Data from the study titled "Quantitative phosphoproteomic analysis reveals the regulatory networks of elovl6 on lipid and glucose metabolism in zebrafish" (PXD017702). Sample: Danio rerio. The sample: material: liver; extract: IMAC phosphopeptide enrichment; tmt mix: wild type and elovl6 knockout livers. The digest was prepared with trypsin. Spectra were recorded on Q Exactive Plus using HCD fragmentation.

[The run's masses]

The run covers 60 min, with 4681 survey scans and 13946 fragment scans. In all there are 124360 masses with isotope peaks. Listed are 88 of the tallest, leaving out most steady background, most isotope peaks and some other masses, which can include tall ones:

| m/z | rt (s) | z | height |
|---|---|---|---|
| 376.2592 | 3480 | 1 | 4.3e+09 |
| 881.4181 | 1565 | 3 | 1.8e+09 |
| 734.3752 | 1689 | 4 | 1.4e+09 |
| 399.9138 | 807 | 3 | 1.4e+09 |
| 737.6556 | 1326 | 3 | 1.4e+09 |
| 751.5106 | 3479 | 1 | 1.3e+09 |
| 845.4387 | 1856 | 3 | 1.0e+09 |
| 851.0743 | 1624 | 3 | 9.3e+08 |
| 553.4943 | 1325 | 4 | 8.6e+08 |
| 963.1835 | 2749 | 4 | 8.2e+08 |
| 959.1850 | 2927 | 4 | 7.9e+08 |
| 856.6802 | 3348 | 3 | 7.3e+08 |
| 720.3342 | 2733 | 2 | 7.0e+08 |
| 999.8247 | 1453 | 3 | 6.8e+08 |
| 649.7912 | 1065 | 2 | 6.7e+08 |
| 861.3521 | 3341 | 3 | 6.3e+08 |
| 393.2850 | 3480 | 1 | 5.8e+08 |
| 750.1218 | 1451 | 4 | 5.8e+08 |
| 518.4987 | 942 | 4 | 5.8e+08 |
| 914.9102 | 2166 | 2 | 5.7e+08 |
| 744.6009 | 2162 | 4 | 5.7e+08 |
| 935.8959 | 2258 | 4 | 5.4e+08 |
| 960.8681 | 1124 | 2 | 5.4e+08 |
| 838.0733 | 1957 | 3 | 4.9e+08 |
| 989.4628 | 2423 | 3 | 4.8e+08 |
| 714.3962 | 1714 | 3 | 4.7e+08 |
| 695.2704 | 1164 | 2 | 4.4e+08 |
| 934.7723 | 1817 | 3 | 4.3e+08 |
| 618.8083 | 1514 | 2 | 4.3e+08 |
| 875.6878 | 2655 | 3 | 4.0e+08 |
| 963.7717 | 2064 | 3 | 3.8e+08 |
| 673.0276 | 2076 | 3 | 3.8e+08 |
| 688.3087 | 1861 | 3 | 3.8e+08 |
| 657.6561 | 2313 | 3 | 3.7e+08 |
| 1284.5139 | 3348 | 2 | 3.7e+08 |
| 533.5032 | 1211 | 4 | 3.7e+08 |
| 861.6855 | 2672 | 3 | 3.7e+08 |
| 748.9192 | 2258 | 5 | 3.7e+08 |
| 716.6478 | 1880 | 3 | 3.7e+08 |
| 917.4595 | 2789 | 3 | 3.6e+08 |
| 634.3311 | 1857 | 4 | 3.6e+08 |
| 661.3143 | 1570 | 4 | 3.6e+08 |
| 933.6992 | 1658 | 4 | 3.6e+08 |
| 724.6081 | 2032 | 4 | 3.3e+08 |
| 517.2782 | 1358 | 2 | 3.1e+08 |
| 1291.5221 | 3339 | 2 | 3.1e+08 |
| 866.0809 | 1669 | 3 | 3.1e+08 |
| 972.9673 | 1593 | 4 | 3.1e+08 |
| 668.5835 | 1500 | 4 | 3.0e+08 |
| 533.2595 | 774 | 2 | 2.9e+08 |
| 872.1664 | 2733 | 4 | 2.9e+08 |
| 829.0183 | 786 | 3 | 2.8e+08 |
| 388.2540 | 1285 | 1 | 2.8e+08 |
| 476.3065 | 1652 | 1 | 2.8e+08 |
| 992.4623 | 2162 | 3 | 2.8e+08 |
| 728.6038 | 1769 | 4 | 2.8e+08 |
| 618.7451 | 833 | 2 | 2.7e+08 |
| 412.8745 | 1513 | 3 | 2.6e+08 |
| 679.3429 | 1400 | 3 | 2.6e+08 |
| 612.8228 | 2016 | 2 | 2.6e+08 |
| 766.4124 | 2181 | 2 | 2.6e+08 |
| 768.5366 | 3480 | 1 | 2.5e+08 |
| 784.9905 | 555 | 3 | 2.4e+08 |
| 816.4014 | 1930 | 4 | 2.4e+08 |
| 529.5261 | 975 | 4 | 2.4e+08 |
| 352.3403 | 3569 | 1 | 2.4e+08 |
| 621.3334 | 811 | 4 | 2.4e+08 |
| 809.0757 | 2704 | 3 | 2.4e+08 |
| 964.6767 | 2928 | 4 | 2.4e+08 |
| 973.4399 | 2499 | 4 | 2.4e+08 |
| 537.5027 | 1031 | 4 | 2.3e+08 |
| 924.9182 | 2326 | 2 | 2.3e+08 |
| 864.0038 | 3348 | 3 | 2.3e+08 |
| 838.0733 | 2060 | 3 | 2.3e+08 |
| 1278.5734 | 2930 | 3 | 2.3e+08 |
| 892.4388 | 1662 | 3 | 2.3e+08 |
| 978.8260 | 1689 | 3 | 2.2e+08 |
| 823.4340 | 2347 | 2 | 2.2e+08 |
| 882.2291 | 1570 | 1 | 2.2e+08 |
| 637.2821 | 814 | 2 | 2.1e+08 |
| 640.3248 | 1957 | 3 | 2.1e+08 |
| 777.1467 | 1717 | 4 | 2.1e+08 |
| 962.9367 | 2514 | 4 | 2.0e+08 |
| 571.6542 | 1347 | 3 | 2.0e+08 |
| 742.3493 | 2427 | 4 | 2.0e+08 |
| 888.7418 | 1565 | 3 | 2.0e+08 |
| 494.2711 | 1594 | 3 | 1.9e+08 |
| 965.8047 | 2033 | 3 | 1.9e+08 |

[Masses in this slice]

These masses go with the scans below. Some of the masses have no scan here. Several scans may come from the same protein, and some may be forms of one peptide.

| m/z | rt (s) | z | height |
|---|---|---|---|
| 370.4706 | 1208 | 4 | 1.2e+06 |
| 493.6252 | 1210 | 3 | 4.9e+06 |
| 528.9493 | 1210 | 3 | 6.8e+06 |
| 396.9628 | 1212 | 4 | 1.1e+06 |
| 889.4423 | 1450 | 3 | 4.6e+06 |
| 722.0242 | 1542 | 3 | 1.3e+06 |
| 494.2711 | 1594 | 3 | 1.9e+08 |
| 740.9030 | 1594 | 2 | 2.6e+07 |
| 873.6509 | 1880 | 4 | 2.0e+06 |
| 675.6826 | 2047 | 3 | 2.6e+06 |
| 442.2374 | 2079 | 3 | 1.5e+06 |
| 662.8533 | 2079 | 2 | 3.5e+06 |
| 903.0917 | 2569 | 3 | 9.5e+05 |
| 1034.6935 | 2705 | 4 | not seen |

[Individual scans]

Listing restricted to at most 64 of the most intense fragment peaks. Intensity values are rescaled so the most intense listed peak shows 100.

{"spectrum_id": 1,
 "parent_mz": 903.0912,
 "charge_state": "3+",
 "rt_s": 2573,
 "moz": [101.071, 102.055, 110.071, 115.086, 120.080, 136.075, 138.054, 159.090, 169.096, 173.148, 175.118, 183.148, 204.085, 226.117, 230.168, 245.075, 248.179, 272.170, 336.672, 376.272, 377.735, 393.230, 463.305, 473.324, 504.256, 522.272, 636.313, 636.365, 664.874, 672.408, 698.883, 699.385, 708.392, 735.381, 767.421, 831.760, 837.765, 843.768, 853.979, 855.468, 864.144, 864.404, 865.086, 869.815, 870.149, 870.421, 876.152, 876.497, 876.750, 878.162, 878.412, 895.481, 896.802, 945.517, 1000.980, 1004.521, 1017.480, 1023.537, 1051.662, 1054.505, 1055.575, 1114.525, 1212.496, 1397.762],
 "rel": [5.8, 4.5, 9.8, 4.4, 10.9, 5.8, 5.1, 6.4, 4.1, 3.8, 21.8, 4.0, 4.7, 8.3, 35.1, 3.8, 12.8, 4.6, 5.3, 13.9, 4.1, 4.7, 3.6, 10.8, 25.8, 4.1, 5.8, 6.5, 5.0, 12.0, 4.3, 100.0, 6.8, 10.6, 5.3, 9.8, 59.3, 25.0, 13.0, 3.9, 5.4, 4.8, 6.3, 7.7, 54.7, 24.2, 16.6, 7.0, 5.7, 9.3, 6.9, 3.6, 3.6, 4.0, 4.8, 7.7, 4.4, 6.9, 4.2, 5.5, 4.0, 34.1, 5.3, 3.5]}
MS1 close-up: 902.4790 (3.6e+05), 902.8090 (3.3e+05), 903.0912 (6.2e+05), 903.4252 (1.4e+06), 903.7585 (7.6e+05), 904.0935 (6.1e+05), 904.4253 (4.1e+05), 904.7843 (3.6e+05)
Call: [TMT6plex]-YENVPLIGRGS[Phospho]PPPSYS[Phospho]PTMR (highly likely); [TMT6plex]-YENVPLIGRGS[Phospho]PPPS[Phospho]YSPTMR (less likely)
Protein: Protein tweety homolog (ttyh2, A0A8M3AYN1)
Fragment ions (top candidate): 102.055 -> imm(E), 136.075 -> imm(Y), 175.118 -> y1, 230.168 -> intact tag, 393.230 -> b1, 504.256 -> y4, 522.272 -> b2, 636.313 -> b3, 636.365 -> b9(2+), 664.874 -> b10(2+), 699.385 -> b11-H3PO4(2+), 735.381 -> b4, 870.421 -> p-H3PO4(3+), 945.517 -> b6, 1017.480 -> y9-H3PO4, 1114.525 -> y10-H3PO4, 1212.496 -> y10, 1397.762 -> b11-H3PO4

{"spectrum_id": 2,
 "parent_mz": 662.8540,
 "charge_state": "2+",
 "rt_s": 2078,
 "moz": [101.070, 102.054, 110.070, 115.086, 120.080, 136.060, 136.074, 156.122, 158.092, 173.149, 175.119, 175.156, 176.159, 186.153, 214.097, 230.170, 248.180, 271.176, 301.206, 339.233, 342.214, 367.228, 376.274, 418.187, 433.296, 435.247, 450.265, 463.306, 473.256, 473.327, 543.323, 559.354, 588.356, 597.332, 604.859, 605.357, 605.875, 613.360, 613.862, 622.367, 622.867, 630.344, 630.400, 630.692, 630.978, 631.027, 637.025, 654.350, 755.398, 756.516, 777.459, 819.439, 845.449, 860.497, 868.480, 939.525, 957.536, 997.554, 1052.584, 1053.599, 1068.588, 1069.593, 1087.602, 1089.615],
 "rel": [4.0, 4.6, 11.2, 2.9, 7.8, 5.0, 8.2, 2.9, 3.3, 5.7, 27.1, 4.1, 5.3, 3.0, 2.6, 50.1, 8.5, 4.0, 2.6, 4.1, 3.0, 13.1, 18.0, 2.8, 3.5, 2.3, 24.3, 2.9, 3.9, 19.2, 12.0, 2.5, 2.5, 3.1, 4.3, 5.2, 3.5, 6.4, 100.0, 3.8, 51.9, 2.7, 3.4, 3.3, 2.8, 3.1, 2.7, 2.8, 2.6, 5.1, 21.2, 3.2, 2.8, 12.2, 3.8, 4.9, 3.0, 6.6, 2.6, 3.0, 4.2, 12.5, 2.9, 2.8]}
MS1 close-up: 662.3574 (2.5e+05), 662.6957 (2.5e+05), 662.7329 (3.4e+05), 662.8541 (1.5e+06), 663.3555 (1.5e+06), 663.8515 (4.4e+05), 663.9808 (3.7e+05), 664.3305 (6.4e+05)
Call: [TMT6plex]-HT[Phospho]FASLALR (almost certain)
Protein: Ankyrin-3 isoform X15 (ank3b, A0AC58GWZ0)
Fragment ions: 110.070 -> imm(H), 120.080 -> imm(F), 158.092 -> y1-NH3, 175.119 -> y1, 230.170 -> intact tag, 271.176 -> y2-NH3, 339.233 -> a1, 342.214 -> y3-NH3, 367.228 -> b1, 418.187 -> b5-H2O(2+), 450.265 -> b2-H3PO4, 559.354 -> y5, 597.332 -> b3-H3PO4, 613.360 -> y6-NH3, 613.862 -> p-H3PO4(2+), 755.398 -> b5-H3PO4, 777.459 -> y7, 860.497 -> y8-H3PO4, 868.480 -> b6-H3PO4, 939.525 -> b7-H3PO4

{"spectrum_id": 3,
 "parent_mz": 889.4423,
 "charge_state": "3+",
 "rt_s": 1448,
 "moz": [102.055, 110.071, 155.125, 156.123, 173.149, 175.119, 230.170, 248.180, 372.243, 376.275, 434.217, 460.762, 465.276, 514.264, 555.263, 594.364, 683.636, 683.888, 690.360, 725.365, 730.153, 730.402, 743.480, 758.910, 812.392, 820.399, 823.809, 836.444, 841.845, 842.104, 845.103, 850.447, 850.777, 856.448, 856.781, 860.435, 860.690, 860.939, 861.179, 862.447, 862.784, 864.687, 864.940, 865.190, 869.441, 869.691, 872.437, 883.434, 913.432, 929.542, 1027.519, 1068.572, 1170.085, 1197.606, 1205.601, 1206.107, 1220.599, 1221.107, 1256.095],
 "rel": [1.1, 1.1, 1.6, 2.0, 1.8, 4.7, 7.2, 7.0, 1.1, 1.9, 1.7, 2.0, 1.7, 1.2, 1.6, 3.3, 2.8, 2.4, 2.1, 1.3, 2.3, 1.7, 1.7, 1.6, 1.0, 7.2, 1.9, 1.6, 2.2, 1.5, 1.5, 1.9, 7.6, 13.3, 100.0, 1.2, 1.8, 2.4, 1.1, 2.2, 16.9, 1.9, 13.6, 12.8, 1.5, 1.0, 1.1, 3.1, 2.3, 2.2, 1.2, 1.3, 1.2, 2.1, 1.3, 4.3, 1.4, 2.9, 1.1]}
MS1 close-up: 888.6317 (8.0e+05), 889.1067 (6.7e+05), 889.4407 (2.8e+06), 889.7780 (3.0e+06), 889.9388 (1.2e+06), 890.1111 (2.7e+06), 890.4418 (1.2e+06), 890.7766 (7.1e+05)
Call: [TMT6plex]-SK[TMT6plex]S[Phospho]ADMEQTTEK[TMT6plex]EQMR (about even); [TMT6plex]-S[Phospho]K[TMT6plex]SADMEQTTEK[TMT6plex]EQMR (less likely)
Protein: Homer protein homolog 3b (homer3b, Q7ZVW5)
Fragment ions (top candidate): 102.055 -> imm(E), 175.119 -> y1, 230.170 -> intact tag, 372.243 -> b3-H3PO4(2+), 434.217 -> y3, 460.762 -> y5(2+), 465.276 -> b5-H3PO4(2+), 514.264 -> b5(2+), 690.360 -> y9(2+), 743.480 -> b3-H3PO4, 820.399 -> y11(2+), 856.781 -> p-H3PO4(3+), 883.434 -> p-H2O(3+), 913.432 -> y13(2+), 929.542 -> b5-H3PO4, 1027.519 -> b5, 1197.606 -> b15-H3PO4(2+)

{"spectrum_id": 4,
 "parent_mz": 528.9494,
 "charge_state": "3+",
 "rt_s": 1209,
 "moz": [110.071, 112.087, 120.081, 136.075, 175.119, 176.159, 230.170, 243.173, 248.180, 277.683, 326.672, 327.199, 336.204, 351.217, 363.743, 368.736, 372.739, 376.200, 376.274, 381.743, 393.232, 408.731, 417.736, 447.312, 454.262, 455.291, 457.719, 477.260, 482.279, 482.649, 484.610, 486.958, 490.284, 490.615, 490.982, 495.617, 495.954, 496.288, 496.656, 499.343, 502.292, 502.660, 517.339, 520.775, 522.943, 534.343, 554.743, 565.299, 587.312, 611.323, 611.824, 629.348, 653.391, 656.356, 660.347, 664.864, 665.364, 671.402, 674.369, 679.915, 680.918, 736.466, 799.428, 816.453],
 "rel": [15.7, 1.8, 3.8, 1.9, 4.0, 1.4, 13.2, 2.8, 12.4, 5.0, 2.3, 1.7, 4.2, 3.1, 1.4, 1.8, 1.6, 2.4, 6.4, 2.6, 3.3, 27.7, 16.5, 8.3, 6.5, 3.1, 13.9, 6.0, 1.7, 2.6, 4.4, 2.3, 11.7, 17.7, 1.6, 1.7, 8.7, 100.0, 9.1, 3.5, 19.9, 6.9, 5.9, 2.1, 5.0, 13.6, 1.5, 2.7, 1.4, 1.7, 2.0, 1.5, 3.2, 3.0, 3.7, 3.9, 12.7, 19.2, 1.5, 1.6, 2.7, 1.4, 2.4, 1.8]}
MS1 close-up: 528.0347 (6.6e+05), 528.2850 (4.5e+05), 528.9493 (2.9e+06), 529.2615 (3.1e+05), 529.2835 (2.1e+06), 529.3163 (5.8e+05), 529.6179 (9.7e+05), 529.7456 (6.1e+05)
Call: [TMT6plex]-VRS[Phospho]FDHSAK[TMT6plex] (almost certain)
Protein: 4'-phosphopantetheine phosphatase (pank4, A0A8M2B2I2)
Fragment ions: 110.071 -> imm(H), 112.087 -> imm(R-NH3), 120.081 -> imm(F), 230.170 -> intact tag, 243.173 -> b2(2+), 277.683 -> b3-H3PO4(2+), 326.672 -> b3(2+), 327.199 -> y4-H2O(2+), 336.204 -> y4(2+), 351.217 -> b4-H3PO4(2+), 376.274 -> y1, 408.731 -> b5-H3PO4(2+), 447.312 -> y2, 457.719 -> b5(2+), 477.260 -> b6-H3PO4(2+), 496.288 -> p-H3PO4(3+), 520.775 -> b7-H3PO4(2+), 522.943 -> p-H2O(3+), 534.343 -> y3, 653.391 -> y4-H2O, 671.402 -> y4, 816.453 -> b5-H3PO4

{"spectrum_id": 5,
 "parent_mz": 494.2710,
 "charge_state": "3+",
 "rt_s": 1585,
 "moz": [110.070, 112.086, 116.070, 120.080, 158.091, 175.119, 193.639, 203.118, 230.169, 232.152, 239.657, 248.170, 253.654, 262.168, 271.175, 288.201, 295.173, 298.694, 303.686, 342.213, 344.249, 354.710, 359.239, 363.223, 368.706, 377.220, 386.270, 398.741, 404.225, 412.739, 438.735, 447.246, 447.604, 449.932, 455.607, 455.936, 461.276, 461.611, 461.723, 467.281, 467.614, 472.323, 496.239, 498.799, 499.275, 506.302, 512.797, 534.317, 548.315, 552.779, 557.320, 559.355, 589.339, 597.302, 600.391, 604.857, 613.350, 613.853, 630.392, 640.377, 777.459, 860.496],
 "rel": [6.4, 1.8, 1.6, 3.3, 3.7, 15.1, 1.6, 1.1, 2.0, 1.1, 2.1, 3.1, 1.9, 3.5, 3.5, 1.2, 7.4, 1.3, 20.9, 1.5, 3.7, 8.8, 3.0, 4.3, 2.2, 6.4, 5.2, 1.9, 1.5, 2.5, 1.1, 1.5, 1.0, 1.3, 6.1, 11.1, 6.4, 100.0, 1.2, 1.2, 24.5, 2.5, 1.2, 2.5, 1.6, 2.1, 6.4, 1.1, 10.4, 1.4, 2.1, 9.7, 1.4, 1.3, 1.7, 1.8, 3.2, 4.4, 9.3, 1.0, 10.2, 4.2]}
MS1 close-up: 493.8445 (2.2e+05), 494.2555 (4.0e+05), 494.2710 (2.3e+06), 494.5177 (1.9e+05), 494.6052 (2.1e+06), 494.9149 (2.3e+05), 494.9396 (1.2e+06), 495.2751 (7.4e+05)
Against scan 2, the neutral mass is about 156.10 Da heavier. Recurring here: scan 2's y1, y5 and y7.
Call: [TMT6plex]-RHT[Phospho]FASLALR (almost certain)
Protein: Ankyrin-3 isoform X15 (ank3b, A0AC58GWZ0)
Fragment ions: 110.070 -> imm(H), 112.086 -> imm(R-NH3), 120.080 -> imm(F), 158.091 -> y1-NH3, 175.119 -> y1, 193.639 -> b1(2+), 230.169 -> intact tag, 253.654 -> b2-NH3(2+), 262.168 -> b2(2+), 271.175 -> y2-NH3, 288.201 -> y2, 303.686 -> b3-H3PO4(2+), 342.213 -> y3-NH3, 359.239 -> y3, 377.220 -> b4-H3PO4(2+), 386.270 -> b1, 412.739 -> b5-H3PO4(2+), 461.611 -> p-H3PO4(3+), 461.723 -> b5(2+), 472.323 -> y4, 496.239 -> b6-H2O(2+), 506.302 -> b2-NH3, 512.797 -> b7-H3PO4(2+), 548.315 -> b8-H3PO4(2+), 552.779 -> b7-H2O(2+), 559.355 -> y5, 597.302 -> b8(2+), 604.857 -> b9-H3PO4(2+), 630.392 -> y6, 777.459 -> y7, 860.496 -> y8-H3PO4

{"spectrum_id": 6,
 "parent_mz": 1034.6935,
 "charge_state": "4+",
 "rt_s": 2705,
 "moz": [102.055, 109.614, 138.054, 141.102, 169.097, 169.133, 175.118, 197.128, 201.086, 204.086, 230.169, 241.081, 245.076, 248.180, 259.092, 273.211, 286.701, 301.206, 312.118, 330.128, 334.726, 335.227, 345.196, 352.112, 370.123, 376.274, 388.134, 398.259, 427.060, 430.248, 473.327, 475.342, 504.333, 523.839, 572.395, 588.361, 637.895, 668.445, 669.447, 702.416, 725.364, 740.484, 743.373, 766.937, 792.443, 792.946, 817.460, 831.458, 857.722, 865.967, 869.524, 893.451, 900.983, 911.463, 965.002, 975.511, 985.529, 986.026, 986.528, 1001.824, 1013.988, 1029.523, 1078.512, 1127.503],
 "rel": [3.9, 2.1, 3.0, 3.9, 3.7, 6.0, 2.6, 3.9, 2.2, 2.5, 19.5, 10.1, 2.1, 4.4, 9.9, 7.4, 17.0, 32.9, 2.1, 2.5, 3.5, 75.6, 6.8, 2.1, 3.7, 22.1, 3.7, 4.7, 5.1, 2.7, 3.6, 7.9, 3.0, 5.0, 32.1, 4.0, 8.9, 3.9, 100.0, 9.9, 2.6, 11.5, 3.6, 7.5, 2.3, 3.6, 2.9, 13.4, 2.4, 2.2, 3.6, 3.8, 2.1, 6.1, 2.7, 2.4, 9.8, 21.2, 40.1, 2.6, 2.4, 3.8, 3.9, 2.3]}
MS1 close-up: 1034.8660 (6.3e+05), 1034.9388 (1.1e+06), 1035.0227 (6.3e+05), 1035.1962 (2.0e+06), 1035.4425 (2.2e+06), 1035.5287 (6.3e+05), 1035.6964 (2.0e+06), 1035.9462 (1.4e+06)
Call: no confident match

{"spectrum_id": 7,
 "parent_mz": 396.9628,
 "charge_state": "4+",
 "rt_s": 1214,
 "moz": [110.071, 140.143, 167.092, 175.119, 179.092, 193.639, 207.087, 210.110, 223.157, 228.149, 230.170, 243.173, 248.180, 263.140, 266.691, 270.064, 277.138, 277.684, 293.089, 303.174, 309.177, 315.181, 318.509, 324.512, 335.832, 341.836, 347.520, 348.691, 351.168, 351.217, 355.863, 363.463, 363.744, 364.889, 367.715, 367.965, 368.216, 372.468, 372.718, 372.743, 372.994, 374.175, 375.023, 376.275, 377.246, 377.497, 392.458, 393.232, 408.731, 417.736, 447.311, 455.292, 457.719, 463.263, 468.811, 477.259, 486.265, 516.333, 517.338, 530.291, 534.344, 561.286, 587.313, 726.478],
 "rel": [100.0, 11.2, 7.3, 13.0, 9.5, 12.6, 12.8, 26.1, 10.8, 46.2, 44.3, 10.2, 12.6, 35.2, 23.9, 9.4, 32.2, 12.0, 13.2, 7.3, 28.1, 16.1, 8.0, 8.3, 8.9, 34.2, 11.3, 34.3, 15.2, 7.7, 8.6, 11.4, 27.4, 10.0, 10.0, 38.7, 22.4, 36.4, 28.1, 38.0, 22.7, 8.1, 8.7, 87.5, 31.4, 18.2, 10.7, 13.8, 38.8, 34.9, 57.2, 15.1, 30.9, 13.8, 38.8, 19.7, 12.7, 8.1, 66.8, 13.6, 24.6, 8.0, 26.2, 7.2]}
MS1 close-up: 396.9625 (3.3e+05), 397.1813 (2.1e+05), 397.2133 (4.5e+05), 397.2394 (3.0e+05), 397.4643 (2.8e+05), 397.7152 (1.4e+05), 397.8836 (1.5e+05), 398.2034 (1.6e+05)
The same neutral mass as scan 4, in a different charge state and at about the same time. The peaks in common include scan 4's b2(2+), b5(2+), y1, y2 and y3.
Call: [TMT6plex]-VRS[Phospho]FDHSAK[TMT6plex] (almost certain)
Protein: 4'-phosphopantetheine phosphatase (pank4, A0A8M2B2I2)
Fragment ions: 110.071 -> imm(H), 230.170 -> intact tag, 243.173 -> b2(2+), 277.684 -> b3-H3PO4(2+), 351.168 -> b6(3+), 351.217 -> b4-H3PO4(2+), 372.468 -> p-H3PO4(4+), 372.718 -> p-H3PO4(4+) M+1, 376.275 -> y1, 392.458 -> p-H2O(4+), 408.731 -> b5-H3PO4(2+), 447.311 -> y2, 457.719 -> b5(2+), 477.259 -> b6-H3PO4(2+), 516.333 -> y3-H2O, 534.344 -> y3

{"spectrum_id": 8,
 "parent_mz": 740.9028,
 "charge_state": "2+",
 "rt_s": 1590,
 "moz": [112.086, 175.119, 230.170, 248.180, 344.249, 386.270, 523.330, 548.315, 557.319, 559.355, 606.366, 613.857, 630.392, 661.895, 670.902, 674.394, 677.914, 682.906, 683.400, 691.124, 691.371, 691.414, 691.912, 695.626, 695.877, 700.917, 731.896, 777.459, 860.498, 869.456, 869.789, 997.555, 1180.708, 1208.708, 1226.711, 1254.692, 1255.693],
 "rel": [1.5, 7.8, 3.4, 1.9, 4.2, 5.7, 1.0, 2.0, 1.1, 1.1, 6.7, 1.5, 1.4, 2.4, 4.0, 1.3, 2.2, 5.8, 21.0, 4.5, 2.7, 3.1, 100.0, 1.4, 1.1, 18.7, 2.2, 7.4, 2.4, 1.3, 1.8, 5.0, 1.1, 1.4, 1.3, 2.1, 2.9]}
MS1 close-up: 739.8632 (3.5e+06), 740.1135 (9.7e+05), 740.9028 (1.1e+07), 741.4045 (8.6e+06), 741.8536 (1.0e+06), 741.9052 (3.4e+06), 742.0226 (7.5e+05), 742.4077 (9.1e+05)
Same neutral mass as scan 5, in a different charge state and at about the same time. Shared peaks include scan 5's b1, y1, y5, y6 and y7.
Call: [TMT6plex]-RHT[Phospho]FASLALR (almost certain)
Protein: Ankyrin-3 isoform X15 (ank3b, A0AC58GWZ0)
Fragment ions: 112.086 -> imm(R-NH3), 175.119 -> y1, 230.170 -> intact tag, 386.270 -> b1, 523.330 -> b2, 548.315 -> b8-H3PO4(2+), 559.355 -> y5, 606.366 -> b3-H3PO4, 630.392 -> y6, 691.912 -> p-H3PO4(2+), 731.896 -> p-H2O(2+), 777.459 -> y7, 860.498 -> y8-H3PO4, 997.555 -> y9-H3PO4, 1208.708 -> b9-H3PO4

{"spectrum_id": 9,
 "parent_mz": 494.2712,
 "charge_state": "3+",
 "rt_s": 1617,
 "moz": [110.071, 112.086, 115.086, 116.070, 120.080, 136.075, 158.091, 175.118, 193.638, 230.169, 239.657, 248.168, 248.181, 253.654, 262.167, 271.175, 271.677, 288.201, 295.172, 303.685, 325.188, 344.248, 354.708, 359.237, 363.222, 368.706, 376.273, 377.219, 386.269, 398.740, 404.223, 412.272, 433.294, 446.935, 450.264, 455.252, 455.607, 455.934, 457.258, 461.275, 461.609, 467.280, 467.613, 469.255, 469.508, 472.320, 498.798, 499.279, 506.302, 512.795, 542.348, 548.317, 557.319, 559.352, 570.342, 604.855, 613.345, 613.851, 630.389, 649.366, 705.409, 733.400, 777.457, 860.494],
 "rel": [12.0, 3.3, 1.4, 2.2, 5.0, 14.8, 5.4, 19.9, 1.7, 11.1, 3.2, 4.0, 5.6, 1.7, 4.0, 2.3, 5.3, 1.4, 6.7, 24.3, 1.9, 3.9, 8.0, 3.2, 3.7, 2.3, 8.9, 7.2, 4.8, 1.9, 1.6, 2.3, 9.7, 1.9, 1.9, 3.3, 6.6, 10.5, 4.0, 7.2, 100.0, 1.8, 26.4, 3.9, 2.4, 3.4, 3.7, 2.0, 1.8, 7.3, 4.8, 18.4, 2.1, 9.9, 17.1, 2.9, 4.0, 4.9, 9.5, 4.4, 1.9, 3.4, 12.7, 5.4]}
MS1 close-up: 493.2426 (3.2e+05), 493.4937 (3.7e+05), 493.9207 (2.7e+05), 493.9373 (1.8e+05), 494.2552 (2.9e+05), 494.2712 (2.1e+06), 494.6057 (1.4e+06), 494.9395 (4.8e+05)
Same precursor as scan 5. Shared peaks include that scan's b2(2+), y1, y2, y3, y4, y5, y6 and y7.
Call: [TMT6plex]-RHT[Phospho]FASLALR (almost certain)
Protein: Ankyrin-3 isoform X15 (ank3b, A0AC58GWZ0)
Fragment ions: 110.071 -> imm(H), 112.086 -> imm(R-NH3), 120.080 -> imm(F), 158.091 -> y1-NH3, 175.118 -> y1, 193.638 -> b1(2+), 230.169 -> intact tag, 253.654 -> b2-NH3(2+), 262.167 -> b2(2+), 271.175 -> y2-NH3, 288.201 -> y2, 303.685 -> b3-H3PO4(2+), 359.237 -> y3, 377.219 -> b4-H3PO4(2+), 386.269 -> b1, 461.609 -> p-H3PO4(3+), 472.320 -> y4, 499.279 -> y9-H3PO4(2+), 506.302 -> b2-NH3, 512.795 -> b7-H3PO4(2+), 548.317 -> b8-H3PO4(2+), 559.352 -> y5, 604.855 -> b9-H3PO4(2+), 630.389 -> y6, 777.457 -> y7, 860.494 -> y8-H3PO4

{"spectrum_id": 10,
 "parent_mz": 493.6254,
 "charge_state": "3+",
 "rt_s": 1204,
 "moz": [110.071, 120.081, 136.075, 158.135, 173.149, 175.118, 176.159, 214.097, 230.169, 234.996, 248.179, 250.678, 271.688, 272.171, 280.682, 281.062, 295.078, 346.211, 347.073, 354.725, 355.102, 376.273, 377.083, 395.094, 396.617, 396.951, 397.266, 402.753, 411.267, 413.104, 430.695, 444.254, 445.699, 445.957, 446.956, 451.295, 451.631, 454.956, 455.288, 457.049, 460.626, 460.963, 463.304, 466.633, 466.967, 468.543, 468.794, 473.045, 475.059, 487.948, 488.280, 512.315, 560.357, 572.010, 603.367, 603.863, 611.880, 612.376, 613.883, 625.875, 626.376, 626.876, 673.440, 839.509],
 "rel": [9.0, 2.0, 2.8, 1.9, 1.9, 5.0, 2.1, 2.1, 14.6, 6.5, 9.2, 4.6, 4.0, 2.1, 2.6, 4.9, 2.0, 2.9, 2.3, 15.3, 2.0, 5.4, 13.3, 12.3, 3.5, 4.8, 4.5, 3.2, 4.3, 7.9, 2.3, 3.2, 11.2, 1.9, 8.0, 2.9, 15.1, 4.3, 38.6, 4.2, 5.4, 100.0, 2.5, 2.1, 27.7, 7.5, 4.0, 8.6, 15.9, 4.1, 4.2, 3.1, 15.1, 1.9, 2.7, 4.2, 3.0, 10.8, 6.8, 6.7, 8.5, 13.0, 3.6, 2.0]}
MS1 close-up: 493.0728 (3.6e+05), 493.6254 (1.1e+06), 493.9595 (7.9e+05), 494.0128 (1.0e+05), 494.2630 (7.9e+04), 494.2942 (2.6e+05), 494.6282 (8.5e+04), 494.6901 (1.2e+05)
Call: [TMT6plex]-RRPS[Phospho]LPSK[TMT6plex] (almost certain)
Protein: Histone lysine demethylase PHF8 (phf8, P0CH95)
Fragment ions: 230.169 -> intact tag, 271.688 -> b2(2+), 272.171 -> y3-NH3(2+), 280.682 -> y3(2+), 354.725 -> b4-H3PO4(2+), 376.273 -> y1, 411.267 -> b5-H3PO4(2+), 460.963 -> p-H3PO4(3+), 463.304 -> y2, 487.948 -> p-NH3(3+), 488.280 -> p-NH3(3+) M+1, 560.357 -> y3, 673.440 -> y4, 839.509 -> y6-H3PO4

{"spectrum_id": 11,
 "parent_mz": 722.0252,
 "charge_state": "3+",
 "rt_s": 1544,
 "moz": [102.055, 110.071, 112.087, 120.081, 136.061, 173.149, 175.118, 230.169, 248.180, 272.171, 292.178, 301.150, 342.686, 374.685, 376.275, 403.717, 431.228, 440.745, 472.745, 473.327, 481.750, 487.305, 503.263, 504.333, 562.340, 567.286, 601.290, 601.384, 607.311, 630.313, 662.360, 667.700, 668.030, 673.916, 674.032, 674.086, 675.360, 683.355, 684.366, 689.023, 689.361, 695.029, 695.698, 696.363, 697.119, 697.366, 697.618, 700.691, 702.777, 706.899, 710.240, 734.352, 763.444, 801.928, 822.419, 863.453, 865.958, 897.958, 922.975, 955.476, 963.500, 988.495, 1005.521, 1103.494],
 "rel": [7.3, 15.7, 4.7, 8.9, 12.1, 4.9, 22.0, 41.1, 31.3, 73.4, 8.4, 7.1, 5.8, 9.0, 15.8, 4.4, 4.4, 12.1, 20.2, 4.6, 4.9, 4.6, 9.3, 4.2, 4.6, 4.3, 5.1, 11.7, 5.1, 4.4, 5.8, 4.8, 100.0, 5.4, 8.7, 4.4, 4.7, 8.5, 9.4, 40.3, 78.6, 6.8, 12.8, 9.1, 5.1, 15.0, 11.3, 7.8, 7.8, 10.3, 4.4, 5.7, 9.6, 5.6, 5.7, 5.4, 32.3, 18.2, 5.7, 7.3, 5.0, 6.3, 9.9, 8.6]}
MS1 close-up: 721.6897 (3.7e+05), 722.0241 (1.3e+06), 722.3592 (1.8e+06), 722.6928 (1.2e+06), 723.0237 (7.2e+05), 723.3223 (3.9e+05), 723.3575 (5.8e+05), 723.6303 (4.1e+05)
Call: [TMT6plex]-M[Oxidation]SHFLTVPANRPES[Phospho]PR (almost certain)
Protein: Sodium/hydrogen exchanger (slc9a1b, A9XP99)
Fragment ions: 102.055 -> imm(E), 110.071 -> imm(H), 112.087 -> imm(R-NH3), 120.081 -> imm(F), 175.118 -> y1, 230.169 -> intact tag, 272.171 -> y2, 301.150 -> b3(2+), 374.685 -> b4(2+), 431.228 -> b5(2+), 472.745 -> b6-H2O(2+), 481.750 -> b6(2+), 503.263 -> y9-H3PO4(2+), 567.286 -> y5-H3PO4, 601.290 -> b3, 684.366 -> b4-CH4SO, 689.361 -> p-H3PO4(3+), 700.691 -> p-CH4SO(3+), 801.928 -> y14-H3PO4(2+), 863.453 -> b13(2+), 897.958 -> b14-H3PO4(2+), 1005.521 -> y9-H3PO4, 1103.494 -> y9

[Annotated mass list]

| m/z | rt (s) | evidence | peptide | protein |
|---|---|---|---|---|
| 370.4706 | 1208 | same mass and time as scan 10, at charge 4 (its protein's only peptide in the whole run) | [TMT6plex]-RRPS[Phospho]LPSK[TMT6plex] | phf8 (rests on one peptide) |
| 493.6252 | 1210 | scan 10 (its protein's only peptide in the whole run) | [TMT6plex]-RRPS[Phospho]LPSK[TMT6plex] | phf8 (rests on one peptide) |
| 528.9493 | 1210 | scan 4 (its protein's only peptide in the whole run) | [TMT6plex]-VRS[Phospho]FDHSAK[TMT6plex] | pank4 (rests on one peptide) |
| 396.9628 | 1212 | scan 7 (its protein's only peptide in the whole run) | [TMT6plex]-VRS[Phospho]FDHSAK[TMT6plex] | pank4 (rests on one peptide) |
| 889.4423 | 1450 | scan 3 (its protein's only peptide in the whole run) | [TMT6plex]-SK[TMT6plex]S[Phospho]ADMEQTTEK[TMT6plex]EQMR (site uncertain) | homer3b (rests on one peptide) |
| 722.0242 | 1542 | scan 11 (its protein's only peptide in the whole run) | [TMT6plex]-M[Oxidation]SHFLTVPANRPES[Phospho]PR | slc9a1b (rests on one peptide) |
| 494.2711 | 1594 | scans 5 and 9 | [TMT6plex]-RHT[Phospho]FASLALR | ank3b |
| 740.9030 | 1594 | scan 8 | [TMT6plex]-RHT[Phospho]FASLALR | ank3b |
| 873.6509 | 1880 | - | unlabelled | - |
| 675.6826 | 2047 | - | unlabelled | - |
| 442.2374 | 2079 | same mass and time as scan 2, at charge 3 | [TMT6plex]-HT[Phospho]FASLALR | ank3b |
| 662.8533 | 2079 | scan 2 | [TMT6plex]-HT[Phospho]FASLALR | ank3b |
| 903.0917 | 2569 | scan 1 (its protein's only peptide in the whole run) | [TMT6plex]-YENVPLIGRGS[Phospho]PPPSYS[Phospho]PTMR (site uncertain) | ttyh2 (rests on one peptide) |
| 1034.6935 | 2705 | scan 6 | unlabelled | - |

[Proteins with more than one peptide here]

- Scans 2, 5, 8 and 9: 2 peptides of Ankyrin-3 isoform X15 (ank3b, A0AC58GWZ0). These scans cover residues 1474-1483 of its 2035 residues.